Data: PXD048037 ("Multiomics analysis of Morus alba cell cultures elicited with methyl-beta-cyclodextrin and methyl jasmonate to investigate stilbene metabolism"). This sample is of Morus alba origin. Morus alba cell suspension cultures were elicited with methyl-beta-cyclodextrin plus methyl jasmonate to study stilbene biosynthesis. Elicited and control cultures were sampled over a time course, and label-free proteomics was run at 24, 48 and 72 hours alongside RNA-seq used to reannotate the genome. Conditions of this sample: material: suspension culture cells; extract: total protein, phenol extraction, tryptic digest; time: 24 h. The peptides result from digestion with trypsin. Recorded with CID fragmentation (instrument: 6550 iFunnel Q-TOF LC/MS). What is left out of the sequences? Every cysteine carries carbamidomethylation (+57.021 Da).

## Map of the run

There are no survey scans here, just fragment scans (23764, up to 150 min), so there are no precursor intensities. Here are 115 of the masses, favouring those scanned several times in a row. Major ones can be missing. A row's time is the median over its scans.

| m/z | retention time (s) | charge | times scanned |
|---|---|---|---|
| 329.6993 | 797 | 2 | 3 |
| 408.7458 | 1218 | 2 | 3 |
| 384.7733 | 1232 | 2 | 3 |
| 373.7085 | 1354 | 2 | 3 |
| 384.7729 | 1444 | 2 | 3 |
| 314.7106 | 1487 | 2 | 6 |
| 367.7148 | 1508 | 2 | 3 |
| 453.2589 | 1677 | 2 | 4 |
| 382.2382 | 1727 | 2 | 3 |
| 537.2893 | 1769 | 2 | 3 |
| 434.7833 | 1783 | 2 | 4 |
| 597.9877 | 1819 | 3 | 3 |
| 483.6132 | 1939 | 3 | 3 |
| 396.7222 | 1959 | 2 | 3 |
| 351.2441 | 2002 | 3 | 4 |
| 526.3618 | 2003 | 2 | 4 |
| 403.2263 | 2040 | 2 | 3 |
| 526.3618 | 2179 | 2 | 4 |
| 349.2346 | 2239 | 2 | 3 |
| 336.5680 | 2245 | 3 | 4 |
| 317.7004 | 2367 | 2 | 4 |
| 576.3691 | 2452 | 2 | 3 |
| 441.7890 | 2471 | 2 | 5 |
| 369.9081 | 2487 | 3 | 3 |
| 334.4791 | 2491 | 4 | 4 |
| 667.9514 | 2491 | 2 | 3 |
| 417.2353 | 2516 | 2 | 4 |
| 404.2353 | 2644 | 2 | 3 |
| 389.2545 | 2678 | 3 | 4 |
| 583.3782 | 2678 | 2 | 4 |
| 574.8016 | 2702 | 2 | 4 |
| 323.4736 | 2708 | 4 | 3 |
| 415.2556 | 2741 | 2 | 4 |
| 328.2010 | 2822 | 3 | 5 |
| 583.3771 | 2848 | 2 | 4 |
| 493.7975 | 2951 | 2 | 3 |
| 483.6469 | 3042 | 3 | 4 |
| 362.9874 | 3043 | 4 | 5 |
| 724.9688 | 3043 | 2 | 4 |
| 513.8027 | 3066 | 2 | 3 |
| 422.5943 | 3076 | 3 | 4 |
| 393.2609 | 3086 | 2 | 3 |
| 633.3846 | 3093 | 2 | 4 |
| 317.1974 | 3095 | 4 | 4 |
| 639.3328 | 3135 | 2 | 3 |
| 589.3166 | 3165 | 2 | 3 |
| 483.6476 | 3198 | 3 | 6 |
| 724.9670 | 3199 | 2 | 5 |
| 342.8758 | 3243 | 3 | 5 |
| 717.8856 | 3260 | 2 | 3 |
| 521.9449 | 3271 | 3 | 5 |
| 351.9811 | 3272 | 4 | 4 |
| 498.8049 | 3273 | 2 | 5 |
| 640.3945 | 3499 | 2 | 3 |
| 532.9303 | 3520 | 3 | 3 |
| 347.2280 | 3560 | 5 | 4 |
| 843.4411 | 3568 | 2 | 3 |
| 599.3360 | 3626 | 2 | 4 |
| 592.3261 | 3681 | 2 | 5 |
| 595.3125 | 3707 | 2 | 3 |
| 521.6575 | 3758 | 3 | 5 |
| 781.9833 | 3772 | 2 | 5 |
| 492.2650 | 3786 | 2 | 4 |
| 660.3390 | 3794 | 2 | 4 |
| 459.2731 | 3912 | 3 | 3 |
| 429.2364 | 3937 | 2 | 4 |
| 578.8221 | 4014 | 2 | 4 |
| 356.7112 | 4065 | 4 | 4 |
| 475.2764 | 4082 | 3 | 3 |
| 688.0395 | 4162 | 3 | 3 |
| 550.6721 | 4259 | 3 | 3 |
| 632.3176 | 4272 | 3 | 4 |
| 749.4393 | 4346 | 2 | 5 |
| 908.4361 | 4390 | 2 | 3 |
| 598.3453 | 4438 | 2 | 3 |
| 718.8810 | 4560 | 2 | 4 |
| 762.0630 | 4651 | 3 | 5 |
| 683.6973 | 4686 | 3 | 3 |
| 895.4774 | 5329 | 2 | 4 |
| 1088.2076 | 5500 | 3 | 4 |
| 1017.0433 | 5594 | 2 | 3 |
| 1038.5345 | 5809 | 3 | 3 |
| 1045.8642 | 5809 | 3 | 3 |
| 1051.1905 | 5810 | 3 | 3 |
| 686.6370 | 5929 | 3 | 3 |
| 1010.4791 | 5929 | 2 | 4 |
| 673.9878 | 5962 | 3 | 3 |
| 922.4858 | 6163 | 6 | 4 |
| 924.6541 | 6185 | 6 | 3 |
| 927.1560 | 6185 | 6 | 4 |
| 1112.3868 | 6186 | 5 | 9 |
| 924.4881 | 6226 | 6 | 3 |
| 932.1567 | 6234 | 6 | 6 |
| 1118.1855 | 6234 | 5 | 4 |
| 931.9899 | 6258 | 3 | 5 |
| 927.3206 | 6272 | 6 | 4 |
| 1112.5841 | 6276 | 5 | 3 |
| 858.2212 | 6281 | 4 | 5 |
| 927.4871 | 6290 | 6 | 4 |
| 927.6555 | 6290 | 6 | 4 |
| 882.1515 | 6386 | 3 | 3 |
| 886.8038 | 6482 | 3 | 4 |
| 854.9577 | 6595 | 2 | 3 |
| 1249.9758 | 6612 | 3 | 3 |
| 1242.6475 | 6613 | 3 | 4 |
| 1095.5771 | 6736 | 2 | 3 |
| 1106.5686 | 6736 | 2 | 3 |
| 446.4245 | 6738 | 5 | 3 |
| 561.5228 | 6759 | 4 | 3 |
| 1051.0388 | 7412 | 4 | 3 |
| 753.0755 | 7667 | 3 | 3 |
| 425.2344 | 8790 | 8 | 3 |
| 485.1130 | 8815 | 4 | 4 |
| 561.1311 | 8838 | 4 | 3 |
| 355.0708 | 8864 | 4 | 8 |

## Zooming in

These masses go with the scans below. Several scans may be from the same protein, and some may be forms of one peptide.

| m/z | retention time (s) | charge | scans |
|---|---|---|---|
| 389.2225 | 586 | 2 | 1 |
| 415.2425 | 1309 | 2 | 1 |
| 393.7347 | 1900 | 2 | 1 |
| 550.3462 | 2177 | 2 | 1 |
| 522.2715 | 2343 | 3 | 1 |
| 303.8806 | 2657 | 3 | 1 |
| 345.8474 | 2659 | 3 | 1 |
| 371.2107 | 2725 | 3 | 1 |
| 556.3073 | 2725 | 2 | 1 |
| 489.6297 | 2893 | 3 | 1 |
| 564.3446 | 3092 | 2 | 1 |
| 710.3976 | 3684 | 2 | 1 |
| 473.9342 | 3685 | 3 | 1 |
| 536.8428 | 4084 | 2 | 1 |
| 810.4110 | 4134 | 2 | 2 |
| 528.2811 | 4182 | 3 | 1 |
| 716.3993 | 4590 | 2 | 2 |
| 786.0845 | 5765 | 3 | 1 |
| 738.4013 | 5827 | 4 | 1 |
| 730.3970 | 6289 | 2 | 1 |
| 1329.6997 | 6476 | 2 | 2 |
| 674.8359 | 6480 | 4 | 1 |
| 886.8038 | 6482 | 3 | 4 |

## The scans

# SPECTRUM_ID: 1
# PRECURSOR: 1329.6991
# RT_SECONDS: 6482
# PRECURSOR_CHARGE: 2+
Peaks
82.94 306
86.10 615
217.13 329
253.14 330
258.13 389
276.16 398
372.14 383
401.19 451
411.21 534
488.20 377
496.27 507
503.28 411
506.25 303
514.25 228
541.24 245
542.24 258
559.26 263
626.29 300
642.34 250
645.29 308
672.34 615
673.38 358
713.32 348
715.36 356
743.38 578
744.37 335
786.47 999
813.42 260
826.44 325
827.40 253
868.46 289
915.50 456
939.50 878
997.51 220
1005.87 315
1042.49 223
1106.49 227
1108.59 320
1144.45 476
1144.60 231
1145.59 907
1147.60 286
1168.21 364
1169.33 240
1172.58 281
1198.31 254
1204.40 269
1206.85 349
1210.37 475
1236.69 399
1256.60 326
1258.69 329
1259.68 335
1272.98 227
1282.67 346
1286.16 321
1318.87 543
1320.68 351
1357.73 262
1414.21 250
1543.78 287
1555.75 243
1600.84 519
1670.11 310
Interpreted peaks: 276.16 y2 +EK; 503.28 y4 +NI; 673.38 y6 +GL; 786.47 y7 +L; 915.50 y8 +E; 1145.59 y10 +TE; 1258.69 y11 +I; 1357.73 y12 +V; 1600.84 y15 +GGE; 559.26 b5; 672.34 b6 +L; 743.38 b7 +A; 1172.58 b12; 541.24 b5-18; 827.40 b8-17; 939.50 b9-18; 1144.60 a12; 1320.68 precursor-18^2; 86.10 immonium L/I; 1259.68 y11 isotope
ID: AIMQDLATLTGGEVITEELGLNIEK [confident]

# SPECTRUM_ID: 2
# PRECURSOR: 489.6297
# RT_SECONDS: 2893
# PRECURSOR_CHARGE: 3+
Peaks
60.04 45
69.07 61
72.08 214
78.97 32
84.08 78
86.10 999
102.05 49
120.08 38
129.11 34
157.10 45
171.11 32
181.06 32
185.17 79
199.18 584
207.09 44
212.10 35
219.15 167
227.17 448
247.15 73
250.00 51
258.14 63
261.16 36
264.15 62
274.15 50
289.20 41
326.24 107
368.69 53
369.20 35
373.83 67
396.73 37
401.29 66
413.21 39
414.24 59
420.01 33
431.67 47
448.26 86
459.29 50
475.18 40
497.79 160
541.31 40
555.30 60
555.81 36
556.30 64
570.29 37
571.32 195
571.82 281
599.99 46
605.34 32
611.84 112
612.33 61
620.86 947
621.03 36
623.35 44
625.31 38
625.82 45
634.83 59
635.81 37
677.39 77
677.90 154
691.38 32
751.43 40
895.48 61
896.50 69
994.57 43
Interpreted peaks: 413.21 y3 +HEK; 541.31 y4 +K; 751.43 y6 +PI; 895.48 y8 +GS; 448.26 y8^2; 994.57 y9 +V; 497.79 y9^2; 571.32 y10^2 +F; 620.86 y11^2 +V; 414.24 y11^3; 677.39 y12^2 +I; 227.17 b2 +II; 326.24 b3 +V; 258.14 y2-18; 611.84 y11-18^2; 612.33 y11-17^2; 199.18 a2; 157.10 internal VG; 459.29 internal IVFV; 605.34 internal PIKHE; 72.08 immonium V; 84.08 immonium K-17; 86.10 immonium L/I
ID: IIVFVGSPIKHEK [confident]

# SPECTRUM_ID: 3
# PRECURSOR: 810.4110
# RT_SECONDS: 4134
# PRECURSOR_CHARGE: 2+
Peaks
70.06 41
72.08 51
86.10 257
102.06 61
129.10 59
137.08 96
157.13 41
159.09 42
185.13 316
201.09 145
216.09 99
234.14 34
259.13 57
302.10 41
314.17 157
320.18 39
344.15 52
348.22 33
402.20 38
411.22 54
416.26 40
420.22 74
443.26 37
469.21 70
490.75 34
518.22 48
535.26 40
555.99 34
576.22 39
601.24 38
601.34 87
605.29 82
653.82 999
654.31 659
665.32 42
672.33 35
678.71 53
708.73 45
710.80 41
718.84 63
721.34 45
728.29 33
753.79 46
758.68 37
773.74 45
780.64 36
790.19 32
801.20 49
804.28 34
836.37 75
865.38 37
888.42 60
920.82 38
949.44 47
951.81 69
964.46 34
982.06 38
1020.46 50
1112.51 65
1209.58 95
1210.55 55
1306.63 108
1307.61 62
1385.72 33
Interpreted peaks: 234.14 y2 +SK; 420.22 y3 +W; 535.26 y4 +D; 721.34 y6 +SV; 836.37 y7 +D; 1112.51 y9 +YL; 1209.58 y10 +P; 605.29 y10^2; 1306.63 y11 +P; 653.82 y11^2; 185.13 b2 +LA; 314.17 b3 +E; 129.10 y1-18; 518.22 y4-17; 157.13 a2; 201.09 internal AE; 70.06 immonium P; 72.08 immonium V; 86.10 immonium L/I; 102.06 immonium E; 159.09 immonium W
ID: LAEPPYLDSVDWSK [probable]

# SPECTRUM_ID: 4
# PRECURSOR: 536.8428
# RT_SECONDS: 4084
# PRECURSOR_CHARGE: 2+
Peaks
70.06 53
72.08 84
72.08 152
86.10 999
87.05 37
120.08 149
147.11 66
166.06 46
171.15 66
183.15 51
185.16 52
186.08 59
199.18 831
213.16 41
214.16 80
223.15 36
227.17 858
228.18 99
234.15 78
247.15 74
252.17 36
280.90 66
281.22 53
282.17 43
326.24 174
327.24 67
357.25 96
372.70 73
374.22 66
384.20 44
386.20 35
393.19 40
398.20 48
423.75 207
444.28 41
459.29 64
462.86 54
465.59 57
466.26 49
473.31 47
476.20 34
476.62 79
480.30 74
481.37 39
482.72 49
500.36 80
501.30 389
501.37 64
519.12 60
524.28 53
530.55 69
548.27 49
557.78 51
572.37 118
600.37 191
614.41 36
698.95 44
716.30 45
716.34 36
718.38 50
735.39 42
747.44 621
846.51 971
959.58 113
Compared with scan 2, the neutral mass is about 394.20 Da lighter. Shared peaks include that scan's b2 and b3. Moved by the same mass, divided by the ion's charge: that scan's y9 to 600.37 (y6 here), y10^2 to 374.22 (y7^2 here), y11^2 to 423.75 (y8^2 here), y12^2 to 480.30 (y9^2 here).
Interpreted peaks: 357.25 y3 +PIK; 444.28 y4 +S; 501.30 y5 +G; 600.37 y6 +V; 747.44 y7 +F; 374.22 y7^2; 846.51 y8 +V; 423.75 y8^2; 959.58 y9 +I; 480.30 y9^2; 227.17 b2 +II; 326.24 b3 +V; 473.31 b4 +F; 572.37 b5 +V; 199.18 a2; 70.06 immonium P; 72.08 immonium V; 86.10 immonium L/I; 120.08 immonium F
ID: IIVFVGSPIK [confident]

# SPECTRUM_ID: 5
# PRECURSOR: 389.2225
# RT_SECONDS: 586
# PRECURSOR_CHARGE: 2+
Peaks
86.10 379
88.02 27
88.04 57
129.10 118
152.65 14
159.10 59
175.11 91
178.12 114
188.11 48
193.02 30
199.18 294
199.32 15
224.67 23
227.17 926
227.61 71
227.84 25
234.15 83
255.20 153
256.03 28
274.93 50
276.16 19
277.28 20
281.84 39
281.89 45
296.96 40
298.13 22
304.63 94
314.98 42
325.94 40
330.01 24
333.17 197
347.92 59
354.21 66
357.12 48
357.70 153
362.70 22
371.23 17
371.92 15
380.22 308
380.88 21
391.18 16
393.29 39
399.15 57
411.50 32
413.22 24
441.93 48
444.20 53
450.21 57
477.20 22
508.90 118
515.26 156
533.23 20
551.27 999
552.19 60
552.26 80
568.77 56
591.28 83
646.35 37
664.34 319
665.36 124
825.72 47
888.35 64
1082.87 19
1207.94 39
Interpreted peaks: 234.15 y2 +SK; 450.21 y4 +SE; 551.27 y5 +T; 664.34 y6 +L; 227.17 b2 +IL; 129.10 y1-18; 646.35 y6-18; 199.18 a2; 380.22 precursor-18^2; 86.10 immonium L/I
ID: ILTSESK [likely]

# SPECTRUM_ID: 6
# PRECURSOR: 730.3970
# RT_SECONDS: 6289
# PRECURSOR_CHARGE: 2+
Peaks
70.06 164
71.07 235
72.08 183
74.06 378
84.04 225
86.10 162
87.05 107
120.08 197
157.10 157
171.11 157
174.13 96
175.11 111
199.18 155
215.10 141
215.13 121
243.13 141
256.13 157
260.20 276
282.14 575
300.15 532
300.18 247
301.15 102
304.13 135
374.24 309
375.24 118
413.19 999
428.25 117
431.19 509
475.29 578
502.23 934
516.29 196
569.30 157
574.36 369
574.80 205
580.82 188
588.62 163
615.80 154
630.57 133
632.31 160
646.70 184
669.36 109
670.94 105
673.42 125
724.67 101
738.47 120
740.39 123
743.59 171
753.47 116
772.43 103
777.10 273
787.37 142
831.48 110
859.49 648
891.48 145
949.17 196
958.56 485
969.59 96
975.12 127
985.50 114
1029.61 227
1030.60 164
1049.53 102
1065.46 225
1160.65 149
Interpreted peaks: 260.20 y2 +LK; 374.24 y3 +N; 475.29 y4 +T; 574.36 y5 +V; 673.42 y6 +V; 859.49 y8 +DA; 958.56 y9 +V; 1029.61 y10 +A; 1160.65 y11 +M; 580.82 y11^2; 300.15 b3 +(+27.99)-GIT; 431.19 b4 +M; 502.23 b5 +A; 787.37 b8 +VDA; 985.50 b10 +VV; 282.14 b3-18; 413.19 b4-18; 171.11 a2; 304.13 internal TMA; 428.25 internal VTNL; 72.08 immonium V; 74.06 immonium T; 86.10 immonium L/I
ID: (+27.99)-GITMAVDAVVTNLK [probable]

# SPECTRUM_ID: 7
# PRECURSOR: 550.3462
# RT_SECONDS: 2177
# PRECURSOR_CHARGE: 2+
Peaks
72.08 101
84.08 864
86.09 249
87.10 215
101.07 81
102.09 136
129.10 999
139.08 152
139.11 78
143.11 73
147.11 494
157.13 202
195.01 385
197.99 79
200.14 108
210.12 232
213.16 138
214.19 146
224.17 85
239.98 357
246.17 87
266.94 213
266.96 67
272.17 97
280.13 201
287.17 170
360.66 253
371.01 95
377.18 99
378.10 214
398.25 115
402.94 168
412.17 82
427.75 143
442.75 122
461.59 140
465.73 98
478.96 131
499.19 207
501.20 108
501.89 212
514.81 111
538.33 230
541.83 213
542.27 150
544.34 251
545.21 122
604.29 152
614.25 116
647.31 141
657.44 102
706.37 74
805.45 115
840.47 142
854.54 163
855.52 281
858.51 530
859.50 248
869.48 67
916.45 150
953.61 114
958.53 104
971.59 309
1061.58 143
Interpreted peaks: 147.11 y1 +K; 544.34 y5; 657.44 y6 +L; 858.51 y8 +SN; 971.59 y9 +I; 427.75 b8^2; 129.10 y1-18; 224.17 b2-18; 538.33 b5-18; 214.19 a2; 541.83 precursor-17^2; 72.08 immonium V; 84.08 immonium K-17; 86.09 immonium L/I
ID: KISNLNAIVK [confident]

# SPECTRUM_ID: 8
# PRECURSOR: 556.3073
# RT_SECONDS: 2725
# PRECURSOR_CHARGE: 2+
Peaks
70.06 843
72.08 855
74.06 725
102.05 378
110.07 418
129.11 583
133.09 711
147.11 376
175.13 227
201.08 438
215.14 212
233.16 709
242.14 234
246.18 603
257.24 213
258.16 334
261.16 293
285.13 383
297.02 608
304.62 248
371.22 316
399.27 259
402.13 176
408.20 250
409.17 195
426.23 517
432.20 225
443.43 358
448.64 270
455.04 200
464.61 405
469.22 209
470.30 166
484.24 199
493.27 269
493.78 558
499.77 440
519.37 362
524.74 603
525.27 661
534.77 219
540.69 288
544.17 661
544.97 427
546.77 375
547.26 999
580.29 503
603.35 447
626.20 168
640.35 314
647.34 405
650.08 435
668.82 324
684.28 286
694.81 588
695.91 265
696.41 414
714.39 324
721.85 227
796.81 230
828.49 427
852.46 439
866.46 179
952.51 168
Interpreted peaks: 147.11 y1 +K; 246.18 y2 +V; 714.39 y6; 426.23 y7^2 +H; 499.77 y8^2 +F; 261.16 b2 +LF; 640.35 b5 +HIE; 866.46 b7 +PE; 696.41 y6-18; 70.06 immonium P; 72.08 immonium V; 110.07 immonium H
ID: LFHIEPEVK [probable]

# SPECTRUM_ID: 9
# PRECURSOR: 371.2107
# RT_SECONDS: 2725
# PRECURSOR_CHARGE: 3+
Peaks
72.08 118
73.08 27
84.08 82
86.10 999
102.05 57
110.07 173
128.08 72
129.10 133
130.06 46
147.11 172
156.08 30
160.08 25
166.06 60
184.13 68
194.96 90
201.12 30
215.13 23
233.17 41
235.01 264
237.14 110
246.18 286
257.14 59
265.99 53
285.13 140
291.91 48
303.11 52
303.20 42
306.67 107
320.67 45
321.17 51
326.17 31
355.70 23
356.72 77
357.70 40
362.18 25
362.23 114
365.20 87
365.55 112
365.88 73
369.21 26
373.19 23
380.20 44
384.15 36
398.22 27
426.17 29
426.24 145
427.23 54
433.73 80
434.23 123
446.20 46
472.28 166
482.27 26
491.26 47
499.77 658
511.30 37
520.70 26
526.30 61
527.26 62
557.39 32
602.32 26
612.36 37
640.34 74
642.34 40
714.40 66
The same neutral mass as scan 8, at another charge and at about the same time. The peaks in common include scan 8's b5, y1, y2, y6, y7^2 and y8^2.
Interpreted peaks: 147.11 y1 +K; 246.18 y2 +V; 472.28 y4 +PE; 714.40 y6 +IE; 357.70 y6^2; 426.24 y7^2 +H; 499.77 y8^2 +F; 398.22 b3 +LFH; 511.30 b4 +I; 640.34 b5 +E; 320.67 b5^2; 369.21 b6^2 +P; 433.73 b7^2 +E; 129.10 y1-18; 491.26 y8-17^2; 233.17 a2; 257.14 internal FH-28; 285.13 internal FH; 326.17 internal PEV; 527.26 internal FHIE; 72.08 immonium V; 86.10 immonium L/I; 102.05 immonium E; 110.07 immonium H
ID: LFHIEPEVK [confident]

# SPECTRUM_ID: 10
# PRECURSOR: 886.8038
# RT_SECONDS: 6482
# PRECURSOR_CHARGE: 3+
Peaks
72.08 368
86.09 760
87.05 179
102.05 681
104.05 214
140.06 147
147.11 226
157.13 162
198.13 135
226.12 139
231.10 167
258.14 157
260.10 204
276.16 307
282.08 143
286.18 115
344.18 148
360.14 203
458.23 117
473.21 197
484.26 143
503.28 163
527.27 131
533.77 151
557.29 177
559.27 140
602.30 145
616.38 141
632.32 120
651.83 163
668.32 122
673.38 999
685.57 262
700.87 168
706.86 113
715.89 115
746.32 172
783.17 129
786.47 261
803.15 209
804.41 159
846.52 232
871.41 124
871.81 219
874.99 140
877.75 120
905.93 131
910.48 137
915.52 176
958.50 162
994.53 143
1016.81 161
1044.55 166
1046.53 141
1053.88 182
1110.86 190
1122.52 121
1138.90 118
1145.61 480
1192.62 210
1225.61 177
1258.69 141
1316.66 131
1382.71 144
Same neutral mass as scan 1, at another charge and at about the same time. The peaks in common include scan 1's b5, y2, y4, y6, y7, y8, y10 and y11.
Interpreted peaks: 276.16 y2 +EK; 503.28 y4 +NI; 673.38 y6 +GL; 786.47 y7 +L; 915.52 y8 +E; 1044.55 y9 +E; 1145.61 y10 +T; 1258.69 y11 +I; 958.50 y18^2; 559.27 b5; 1382.71 b14-18; 157.13 a2; 72.08 immonium V; 86.09 immonium L/I; 102.05 immonium E; 104.05 immonium M
ID: AIMQDLATLTGGEVITEELGLNIEK [probable]

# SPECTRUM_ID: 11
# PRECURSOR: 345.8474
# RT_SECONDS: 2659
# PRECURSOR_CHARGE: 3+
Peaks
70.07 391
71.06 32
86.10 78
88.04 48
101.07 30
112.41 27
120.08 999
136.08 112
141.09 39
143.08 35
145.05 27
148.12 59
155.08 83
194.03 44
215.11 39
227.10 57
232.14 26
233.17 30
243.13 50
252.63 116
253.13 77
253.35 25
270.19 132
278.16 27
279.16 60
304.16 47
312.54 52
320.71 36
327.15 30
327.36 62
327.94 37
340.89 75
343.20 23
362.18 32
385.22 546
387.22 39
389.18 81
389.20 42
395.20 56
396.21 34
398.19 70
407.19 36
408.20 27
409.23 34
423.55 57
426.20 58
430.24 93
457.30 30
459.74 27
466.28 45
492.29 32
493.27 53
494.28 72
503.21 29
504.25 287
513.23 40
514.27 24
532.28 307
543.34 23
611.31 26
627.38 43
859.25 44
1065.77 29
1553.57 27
Interpreted peaks: 407.19 y3 +EMK; 504.25 y4 +P; 252.63 y4^2; 270.19 b2 +RL; 385.22 b3 +D; 532.28 b4 +F; 389.18 y3-18; 514.27 b4-18; 70.07 immonium P; 86.10 immonium L/I; 120.08 immonium F
ID: RLDFPEMK [probable]

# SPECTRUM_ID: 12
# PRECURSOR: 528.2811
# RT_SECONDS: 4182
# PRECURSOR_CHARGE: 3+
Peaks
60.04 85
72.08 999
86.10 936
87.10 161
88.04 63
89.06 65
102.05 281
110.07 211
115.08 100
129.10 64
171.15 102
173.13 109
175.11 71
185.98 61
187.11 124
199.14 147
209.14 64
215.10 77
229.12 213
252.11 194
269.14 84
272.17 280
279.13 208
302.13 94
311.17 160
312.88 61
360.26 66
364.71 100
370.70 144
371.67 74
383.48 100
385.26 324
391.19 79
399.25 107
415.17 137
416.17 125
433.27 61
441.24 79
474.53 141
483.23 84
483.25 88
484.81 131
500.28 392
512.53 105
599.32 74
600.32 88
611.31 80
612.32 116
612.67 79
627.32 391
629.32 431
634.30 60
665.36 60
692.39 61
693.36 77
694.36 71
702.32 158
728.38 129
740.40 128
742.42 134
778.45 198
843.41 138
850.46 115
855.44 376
Interpreted peaks: 272.17 y2 +PR; 385.26 y3 +I; 500.28 y4 +D; 629.32 y5 +E; 843.41 y7 +DV; 252.11 b2 +HN; 415.17 b3 +Y; 627.32 b5 +LV; 740.40 b6 +L; 370.70 b6^2; 855.44 b7 +D; 483.25 y4-17; 611.31 y5-18; 599.32 a5; 229.12 internal LD; 391.19 internal NYL; 72.08 immonium V; 86.10 immonium L/I; 88.04 immonium D; 102.05 immonium E; 110.07 immonium H
ID: HNYLVLDVEDIPR [confident]

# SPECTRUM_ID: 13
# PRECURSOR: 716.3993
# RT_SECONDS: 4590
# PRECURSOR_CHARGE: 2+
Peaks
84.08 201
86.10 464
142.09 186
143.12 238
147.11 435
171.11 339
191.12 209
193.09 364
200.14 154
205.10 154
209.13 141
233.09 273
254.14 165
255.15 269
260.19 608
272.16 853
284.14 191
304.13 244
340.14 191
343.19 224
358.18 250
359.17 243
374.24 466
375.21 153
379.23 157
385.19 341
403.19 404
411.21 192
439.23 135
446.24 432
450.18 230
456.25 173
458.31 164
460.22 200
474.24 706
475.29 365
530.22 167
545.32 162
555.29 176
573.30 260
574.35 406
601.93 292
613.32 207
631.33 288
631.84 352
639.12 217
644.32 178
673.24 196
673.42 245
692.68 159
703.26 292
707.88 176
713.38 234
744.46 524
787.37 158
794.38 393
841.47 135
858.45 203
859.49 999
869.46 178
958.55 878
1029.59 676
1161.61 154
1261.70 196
Compared with scan 6, this peptide measures about 28.00 Da lighter. Shared peaks include scan 6's y2, y3, y4, y5, y6, y8, y9 and y10. Moved by the same mass: that scan's b3 to 272.16, b4 to 403.19, b5 to 474.24.
Interpreted peaks: 147.11 y1 +K; 260.19 y2 +L; 374.24 y3 +N; 475.29 y4 +T; 574.35 y5 +V; 673.42 y6 +V; 744.46 y7 +A; 859.49 y8 +D; 958.55 y9 +V; 1029.59 y10 +A; 171.11 b2 +GI; 272.16 b3 +T; 403.19 b4 +M; 474.24 b5 +A; 573.30 b6 +V; 841.47 y8-18; 385.19 b4-18; 555.29 b6-18; 143.12 a2; 446.24 a5; 707.88 precursor-17^2; 304.13 internal TMA; 86.10 immonium L/I
ID: GITMAVDAVVTNLK [confident]

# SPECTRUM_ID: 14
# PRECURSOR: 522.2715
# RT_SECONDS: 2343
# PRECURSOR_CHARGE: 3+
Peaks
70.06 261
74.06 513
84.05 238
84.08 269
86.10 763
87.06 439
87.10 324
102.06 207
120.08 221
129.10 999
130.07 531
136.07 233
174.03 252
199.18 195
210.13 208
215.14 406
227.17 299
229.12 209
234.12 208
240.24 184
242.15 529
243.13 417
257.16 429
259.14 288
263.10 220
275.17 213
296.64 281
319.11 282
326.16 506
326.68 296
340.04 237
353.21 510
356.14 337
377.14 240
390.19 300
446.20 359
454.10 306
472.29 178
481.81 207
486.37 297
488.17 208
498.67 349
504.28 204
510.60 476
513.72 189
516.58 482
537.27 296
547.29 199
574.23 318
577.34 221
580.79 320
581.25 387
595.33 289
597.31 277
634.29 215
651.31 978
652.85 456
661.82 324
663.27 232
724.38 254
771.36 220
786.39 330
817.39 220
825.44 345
Interpreted peaks: 74.06 y1^2 +K; 275.17 y2 +Q; 390.19 y3 +D; 537.27 y4 +F; 651.31 y5 +N; 326.16 y5^2; 597.31 y10^2; 661.82 y11^2 +E; 243.13 b2 +EL; 129.10 y1-18; 634.29 y5-17; 595.33 b5-18; 724.38 b6-18; 825.44 b7-18; 102.06 a1; 215.14 a2; 516.58 precursor-17^3; 377.14 internal NFD; 84.08 immonium K-17; 86.10 immonium L/I; 87.06 immonium N; 120.08 immonium F
ID: ELEKLETANFDQK [probable]

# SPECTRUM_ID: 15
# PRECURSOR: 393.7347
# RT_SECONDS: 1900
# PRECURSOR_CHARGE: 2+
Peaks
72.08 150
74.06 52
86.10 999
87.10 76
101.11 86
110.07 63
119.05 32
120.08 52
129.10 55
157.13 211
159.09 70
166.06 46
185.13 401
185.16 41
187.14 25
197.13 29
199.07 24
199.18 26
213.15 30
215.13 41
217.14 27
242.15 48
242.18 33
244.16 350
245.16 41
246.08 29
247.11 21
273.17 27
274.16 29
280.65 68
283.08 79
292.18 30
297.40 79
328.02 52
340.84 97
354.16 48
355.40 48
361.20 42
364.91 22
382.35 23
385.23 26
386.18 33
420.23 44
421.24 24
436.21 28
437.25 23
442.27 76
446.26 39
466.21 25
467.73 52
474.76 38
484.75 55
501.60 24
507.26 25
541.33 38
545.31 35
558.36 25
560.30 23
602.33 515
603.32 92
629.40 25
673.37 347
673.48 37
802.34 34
Interpreted peaks: 244.16 y2 +PK; 545.31 y5 +GMI; 602.33 y6 +G; 673.37 y7 +A; 185.13 b2 +IA; 242.15 b3 +G; 129.10 y1-18; 157.13 a2; 86.10 immonium L/I; 101.11 immonium K; 87.10 immonium L/I isotope
ID: IAGGMIPK [likely]

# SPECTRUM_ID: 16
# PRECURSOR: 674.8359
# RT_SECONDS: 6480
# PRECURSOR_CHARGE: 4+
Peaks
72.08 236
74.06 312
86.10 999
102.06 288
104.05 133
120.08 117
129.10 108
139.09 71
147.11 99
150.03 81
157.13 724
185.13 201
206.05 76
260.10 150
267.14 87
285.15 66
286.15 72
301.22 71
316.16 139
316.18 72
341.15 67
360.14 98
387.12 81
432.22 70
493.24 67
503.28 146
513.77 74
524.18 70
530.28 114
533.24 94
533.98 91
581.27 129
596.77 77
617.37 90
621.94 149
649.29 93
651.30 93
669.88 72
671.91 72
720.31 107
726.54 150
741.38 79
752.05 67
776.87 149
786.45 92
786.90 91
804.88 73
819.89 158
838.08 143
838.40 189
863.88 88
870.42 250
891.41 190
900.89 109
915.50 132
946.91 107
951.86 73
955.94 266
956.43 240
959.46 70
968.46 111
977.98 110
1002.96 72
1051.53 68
Interpreted peaks: 147.11 y1 +K; 74.06 y1^2; 503.28 y4 +NIE; 915.50 y8; 819.89 y15^2; 870.42 y16^2 +T; 185.13 b2 +AI; 129.10 y1-18; 513.77 y9-18^2; 968.46 y18-18^2; 157.13 a2; 285.15 internal GLN; 316.18 internal TLT; 72.08 immonium V; 86.10 immonium L/I; 104.05 immonium M
ID: AIMQDLATLTGGEVITEELGLNIEK and a calcium ion in place of two protons (+37.947 Da), position not fixed by the fragments [possible]

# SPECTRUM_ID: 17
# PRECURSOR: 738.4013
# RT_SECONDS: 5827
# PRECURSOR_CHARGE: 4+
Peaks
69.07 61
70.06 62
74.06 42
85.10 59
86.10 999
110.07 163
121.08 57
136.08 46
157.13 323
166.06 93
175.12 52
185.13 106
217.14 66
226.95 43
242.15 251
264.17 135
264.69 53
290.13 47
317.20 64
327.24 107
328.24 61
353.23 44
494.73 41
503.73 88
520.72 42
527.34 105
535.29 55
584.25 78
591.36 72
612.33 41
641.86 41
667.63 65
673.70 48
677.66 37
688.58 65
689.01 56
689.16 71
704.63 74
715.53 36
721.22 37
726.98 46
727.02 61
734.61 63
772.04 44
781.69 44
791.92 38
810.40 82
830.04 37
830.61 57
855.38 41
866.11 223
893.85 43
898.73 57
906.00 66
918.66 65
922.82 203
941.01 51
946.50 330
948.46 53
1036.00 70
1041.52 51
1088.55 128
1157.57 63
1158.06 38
Interpreted peaks: 175.12 y1 +R; 527.34 y4 +PVR; 264.17 y4^2; 535.29 y10^2; 791.92 y15^2; 1088.55 y19^2; 866.11 y23^3; 922.82 y25^3 +GI; 946.50 y26^3 +A; 185.13 b2 +IA; 242.15 b3 +G; 157.13 a2; 353.23 internal PVR; 70.06 immonium P; 86.10 immonium L/I; 110.07 immonium H; 136.08 immonium Y
ID: IAGIGLIHPYFWGEDLVGLEAGDPVRR [probable]

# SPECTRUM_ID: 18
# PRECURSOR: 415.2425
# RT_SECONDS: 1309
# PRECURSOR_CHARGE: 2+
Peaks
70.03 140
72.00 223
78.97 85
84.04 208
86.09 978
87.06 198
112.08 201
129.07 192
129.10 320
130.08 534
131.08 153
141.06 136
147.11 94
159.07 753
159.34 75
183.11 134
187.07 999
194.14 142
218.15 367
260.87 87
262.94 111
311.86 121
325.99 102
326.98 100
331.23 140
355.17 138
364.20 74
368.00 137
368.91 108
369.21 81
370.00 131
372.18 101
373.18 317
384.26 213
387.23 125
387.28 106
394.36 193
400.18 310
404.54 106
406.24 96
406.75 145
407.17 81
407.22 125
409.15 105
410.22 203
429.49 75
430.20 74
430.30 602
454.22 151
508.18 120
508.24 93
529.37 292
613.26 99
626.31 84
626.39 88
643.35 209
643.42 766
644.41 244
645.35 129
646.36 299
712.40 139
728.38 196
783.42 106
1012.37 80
Interpreted peaks: 147.11 y1 +K; 218.15 y2 +A; 331.23 y3 +L; 430.30 y4 +V; 529.37 y5 +V; 643.42 y6 +N; 187.07 b2 +GE; 400.18 b4 +NV; 130.08 y1-17; 626.39 y6-17; 159.07 a2; 372.18 a4; 406.24 precursor-18^2; 86.09 immonium L/I; 87.06 immonium N
ID: GENVVLAK [confident]

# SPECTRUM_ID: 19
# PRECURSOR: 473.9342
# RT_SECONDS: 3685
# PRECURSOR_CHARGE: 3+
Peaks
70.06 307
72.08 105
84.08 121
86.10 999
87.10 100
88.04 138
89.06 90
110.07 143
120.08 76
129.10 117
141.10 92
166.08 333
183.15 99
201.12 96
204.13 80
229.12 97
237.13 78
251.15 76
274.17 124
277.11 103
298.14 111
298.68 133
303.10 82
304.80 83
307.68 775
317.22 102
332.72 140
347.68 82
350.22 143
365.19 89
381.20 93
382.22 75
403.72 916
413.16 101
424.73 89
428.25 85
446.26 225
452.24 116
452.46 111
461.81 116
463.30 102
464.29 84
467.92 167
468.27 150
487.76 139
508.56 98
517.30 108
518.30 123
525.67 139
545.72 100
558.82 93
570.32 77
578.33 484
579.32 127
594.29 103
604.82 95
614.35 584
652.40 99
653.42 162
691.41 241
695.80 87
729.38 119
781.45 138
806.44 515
Interpreted peaks: 204.13 y2 +GK; 317.22 y3 +I; 446.26 y4 +E; 517.30 y5 +A; 614.35 y6 +P; 307.68 y6^2; 729.38 y7 +D; 365.19 y7^2; 350.22 b3 +IVH; 463.30 b4 +I; 578.33 b5 +D; 691.41 b6 +I; 806.44 b7 +D; 403.72 b7^2; 487.76 b9^2 +PA; 129.10 y1-18; 428.25 y4-18; 298.68 y6-18^2; 467.92 precursor-18^3; 229.12 internal ID; 237.13 internal VH; 298.14 internal PAE; 70.06 immonium P; 72.08 immonium V; 84.08 immonium K-17; 86.10 immonium L/I; 88.04 immonium D; 110.07 immonium H
ID: IVHIDIDPAEIGK [confident]

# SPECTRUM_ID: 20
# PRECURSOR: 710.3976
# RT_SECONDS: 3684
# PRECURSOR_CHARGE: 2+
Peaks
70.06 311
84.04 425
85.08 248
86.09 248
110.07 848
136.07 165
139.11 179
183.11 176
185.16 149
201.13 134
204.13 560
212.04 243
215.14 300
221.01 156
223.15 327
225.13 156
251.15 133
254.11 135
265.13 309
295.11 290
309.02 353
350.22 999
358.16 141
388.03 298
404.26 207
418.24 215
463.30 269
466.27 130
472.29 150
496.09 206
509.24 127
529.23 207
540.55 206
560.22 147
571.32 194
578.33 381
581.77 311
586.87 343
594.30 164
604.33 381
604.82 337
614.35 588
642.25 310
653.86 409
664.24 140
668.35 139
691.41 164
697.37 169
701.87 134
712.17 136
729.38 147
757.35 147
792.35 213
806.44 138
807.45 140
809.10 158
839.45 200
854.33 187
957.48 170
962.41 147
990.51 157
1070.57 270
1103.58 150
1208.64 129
Same neutral mass as scan 19, at another charge and at about the same time. The peaks in common include scan 19's b3, b4, b5, b6, b7, y2, y6 and y7.
Interpreted peaks: 204.13 y2 +GK; 614.35 y6; 729.38 y7 +D; 957.48 y9 +DI; 1070.57 y10 +I; 653.86 y12^2 +VH; 350.22 b3 +IVH; 463.30 b4 +I; 578.33 b5 +D; 691.41 b6 +I; 806.44 b7 +D; 1103.58 b10 +PAE; 185.16 a2; 701.87 precursor-17^2; 70.06 immonium P; 84.04 immonium E-18; 86.09 immonium L/I; 110.07 immonium H
ID: IVHIDIDPAEIGK [confident]

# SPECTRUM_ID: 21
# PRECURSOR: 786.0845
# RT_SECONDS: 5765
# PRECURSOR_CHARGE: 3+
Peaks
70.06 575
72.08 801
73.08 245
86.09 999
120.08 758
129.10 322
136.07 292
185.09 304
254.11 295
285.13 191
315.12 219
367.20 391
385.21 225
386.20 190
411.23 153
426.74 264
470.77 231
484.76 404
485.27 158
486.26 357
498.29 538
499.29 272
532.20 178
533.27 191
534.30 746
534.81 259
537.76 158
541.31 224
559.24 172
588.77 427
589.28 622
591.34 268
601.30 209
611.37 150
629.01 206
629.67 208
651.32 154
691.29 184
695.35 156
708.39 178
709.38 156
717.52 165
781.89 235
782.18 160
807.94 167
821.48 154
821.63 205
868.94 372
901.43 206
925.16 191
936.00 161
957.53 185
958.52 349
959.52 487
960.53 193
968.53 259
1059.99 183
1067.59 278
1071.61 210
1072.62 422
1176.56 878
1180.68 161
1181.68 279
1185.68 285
Interpreted peaks: 486.26 y4; 601.30 y5 +D; 1176.56 y10; 588.77 y10^2; 708.39 b7; 821.48 b8 +I; 411.23 b8^2; 968.53 b9 +F; 484.76 b9^2; 1067.59 b10 +V; 534.30 b10^2; 1180.68 b11 +L; 936.00 b17^2; 129.10 y1-18; 691.29 internal PDSYID; 70.06 immonium P; 72.08 immonium V; 86.09 immonium L/I; 120.08 immonium F; 589.28 y10^2 isotope
ID: FHGLPGVIFVLPDSYIDPQNK [probable]

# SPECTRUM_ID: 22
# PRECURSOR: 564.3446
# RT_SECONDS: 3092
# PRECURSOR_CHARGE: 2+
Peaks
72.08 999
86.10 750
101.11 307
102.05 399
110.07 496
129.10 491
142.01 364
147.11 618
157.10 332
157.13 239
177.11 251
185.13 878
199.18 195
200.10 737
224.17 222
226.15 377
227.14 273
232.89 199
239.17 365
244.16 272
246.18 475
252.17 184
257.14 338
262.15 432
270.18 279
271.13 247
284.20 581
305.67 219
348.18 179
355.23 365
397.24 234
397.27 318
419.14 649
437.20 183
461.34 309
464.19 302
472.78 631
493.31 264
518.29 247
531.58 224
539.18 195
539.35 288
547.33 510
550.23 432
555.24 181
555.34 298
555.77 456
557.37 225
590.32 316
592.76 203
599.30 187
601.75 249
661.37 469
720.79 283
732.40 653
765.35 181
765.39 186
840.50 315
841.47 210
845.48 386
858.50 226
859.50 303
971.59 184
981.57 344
Interpreted peaks: 147.11 y1 +K; 246.18 y2 +V; 858.50 y8; 971.59 y9 +I; 157.10 b1 +(+27.99)-K; 270.18 b2 +I; 981.57 b9; 840.50 y8-18; 841.47 y8-17; 252.17 b2-18; 129.10 a1; 555.34 precursor-18^2; 284.20 internal AIV; 72.08 immonium V; 86.10 immonium L/I; 101.11 immonium K
ID: (+27.99)-KISNLNAIVK [unlikely] or K(+27.99)ISNLNAIVK [unlikely]
Localization is not certain.

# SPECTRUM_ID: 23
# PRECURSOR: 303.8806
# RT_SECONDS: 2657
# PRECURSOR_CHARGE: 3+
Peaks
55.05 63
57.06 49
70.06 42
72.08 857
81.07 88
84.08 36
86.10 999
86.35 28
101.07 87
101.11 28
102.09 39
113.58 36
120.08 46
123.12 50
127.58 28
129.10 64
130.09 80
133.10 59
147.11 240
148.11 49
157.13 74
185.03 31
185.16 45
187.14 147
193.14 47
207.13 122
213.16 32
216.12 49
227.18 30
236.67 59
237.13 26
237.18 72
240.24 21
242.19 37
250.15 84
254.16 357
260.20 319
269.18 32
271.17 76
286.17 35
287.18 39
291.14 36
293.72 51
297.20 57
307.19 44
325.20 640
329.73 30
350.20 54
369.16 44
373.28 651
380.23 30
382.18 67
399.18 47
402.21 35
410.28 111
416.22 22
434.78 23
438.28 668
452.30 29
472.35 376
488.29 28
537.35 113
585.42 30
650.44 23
Interpreted peaks: 147.11 y1 +K; 260.20 y2 +L; 373.28 y3 +L; 187.14 y3^2; 472.35 y4 +V; 254.16 b2 +RP; 127.58 b2^2; 325.20 b3 +A; 438.28 b4 +L; 537.35 b5 +V; 269.18 b5^2; 650.44 b6 +L; 129.10 y1-18; 130.09 y1-17; 237.13 b2-17; 307.19 b3-18; 297.20 a3; 213.16 internal LV; 227.18 internal LL; 70.06 immonium P; 72.08 immonium V; 84.08 immonium K-17; 86.10 immonium L/I; 101.11 immonium K
ID: RPALVLLK [confident]

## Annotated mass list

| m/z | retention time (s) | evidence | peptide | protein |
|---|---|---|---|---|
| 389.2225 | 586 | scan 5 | ILTSESK (uncertain) | Protein disulfide-isomerase (W9RV77), if the peptide is right |
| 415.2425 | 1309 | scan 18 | GENVVLAK | Protein disulfide-isomerase (W9RV77) |
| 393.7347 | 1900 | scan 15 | IAGGMIPK (uncertain) | acetylglutamate kinase (W9QZE4), if the peptide is right |
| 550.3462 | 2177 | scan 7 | KISNLNAIVK | Chaperonin CPN60-2 (W9SB24) |
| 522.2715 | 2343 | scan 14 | ELEKLETANFDQK | Chaperonin CPN60-2 (W9SB24) |
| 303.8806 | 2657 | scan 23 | RPALVLLK | Protein disulfide-isomerase (W9RV77) |
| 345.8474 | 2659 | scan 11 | RLDFPEMK | Lactoylglutathione lyase (W9SXH6) |
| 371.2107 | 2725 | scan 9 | LFHIEPEVK | Protein disulfide-isomerase (W9RV77) |
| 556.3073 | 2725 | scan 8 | LFHIEPEVK | Protein disulfide-isomerase (W9RV77) |
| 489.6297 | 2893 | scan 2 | IIVFVGSPIKHEK | 26S proteasome non-ATPase regulatory subunit 4 homolog (W9T0R3) |
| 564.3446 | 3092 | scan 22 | (+27.99)-KISNLNAIVK (only a guess) | Chaperonin CPN60-2 (W9SB24), if the peptide is right |
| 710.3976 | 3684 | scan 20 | IVHIDIDPAEIGK | Acetolactate synthase (W9R5V6) |
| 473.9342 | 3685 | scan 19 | IVHIDIDPAEIGK | Acetolactate synthase (W9R5V6) |
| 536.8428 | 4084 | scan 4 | IIVFVGSPIK | 26S proteasome non-ATPase regulatory subunit 4 homolog (W9T0R3) |
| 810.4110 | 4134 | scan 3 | LAEPPYLDSVDWSK | Probable 6-phosphogluconolactonase (W9QUG6) |
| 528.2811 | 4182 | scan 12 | HNYLVLDVEDIPR | Acetolactate synthase (W9R5V6) |
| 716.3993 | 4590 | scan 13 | GITMAVDAVVTNLK | Chaperonin CPN60-2 (W9SB24) |
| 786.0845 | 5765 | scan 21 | FHGLPGVIFVLPDSYIDPQNK | MORF/ORRM1/DAG-like MORF domain-containing protein (W9ST80) |
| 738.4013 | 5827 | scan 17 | IAGIGLIHPYFWGEDLVGLEAGDPVRR | Putative carboxylesterase 2 (W9QXL6) |
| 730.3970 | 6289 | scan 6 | (+27.99)-GITMAVDAVVTNLK | Chaperonin CPN60-2 (W9SB24) |
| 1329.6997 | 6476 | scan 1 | AIMQDLATLTGGEVITEELGLNIEK | Chaperonin CPN60-2 (W9SB24) |
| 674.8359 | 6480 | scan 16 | AIMQDLATLTGGEVITEELGLNIEK and a calcium ion in place of two protons (+37.947 Da), position not fixed by the fragments (only a guess) | Chaperonin CPN60-2 (W9SB24), if the peptide is right |
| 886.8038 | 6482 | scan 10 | AIMQDLATLTGGEVITEELGLNIEK | Chaperonin CPN60-2 (W9SB24) |

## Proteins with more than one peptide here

- Scans 1, 6, 7, 10, 13 and 14: 4 peptides of Chaperonin CPN60-2 (L484_015157, W9SB24, Morus notabilis). These scans cover residues 150-163, 257-266, 318-342 and 456-468 of its 574 residues. Scans 16 and 22 may belong here too.
- Scans 2 and 4: 2 peptides of 26S proteasome non-ATPase regulatory subunit 4 homolog (L484_026664, W9T0R3, Morus notabilis). These scans cover residues 110-122 of its 405 residues.
- Scans 8, 9, 18 and 23: 3 peptides of Protein disulfide-isomerase (L484_007658, W9RV77, Morus notabilis). These scans cover residues 144-151 and 262-278 of its 583 residues. Scan 5 may belong here too.
- Scans 12, 19 and 20: 2 peptides of Acetolactate synthase (L484_001099, W9R5V6, Morus notabilis). These scans cover residues 216-228 and 386-398 of its 666 residues.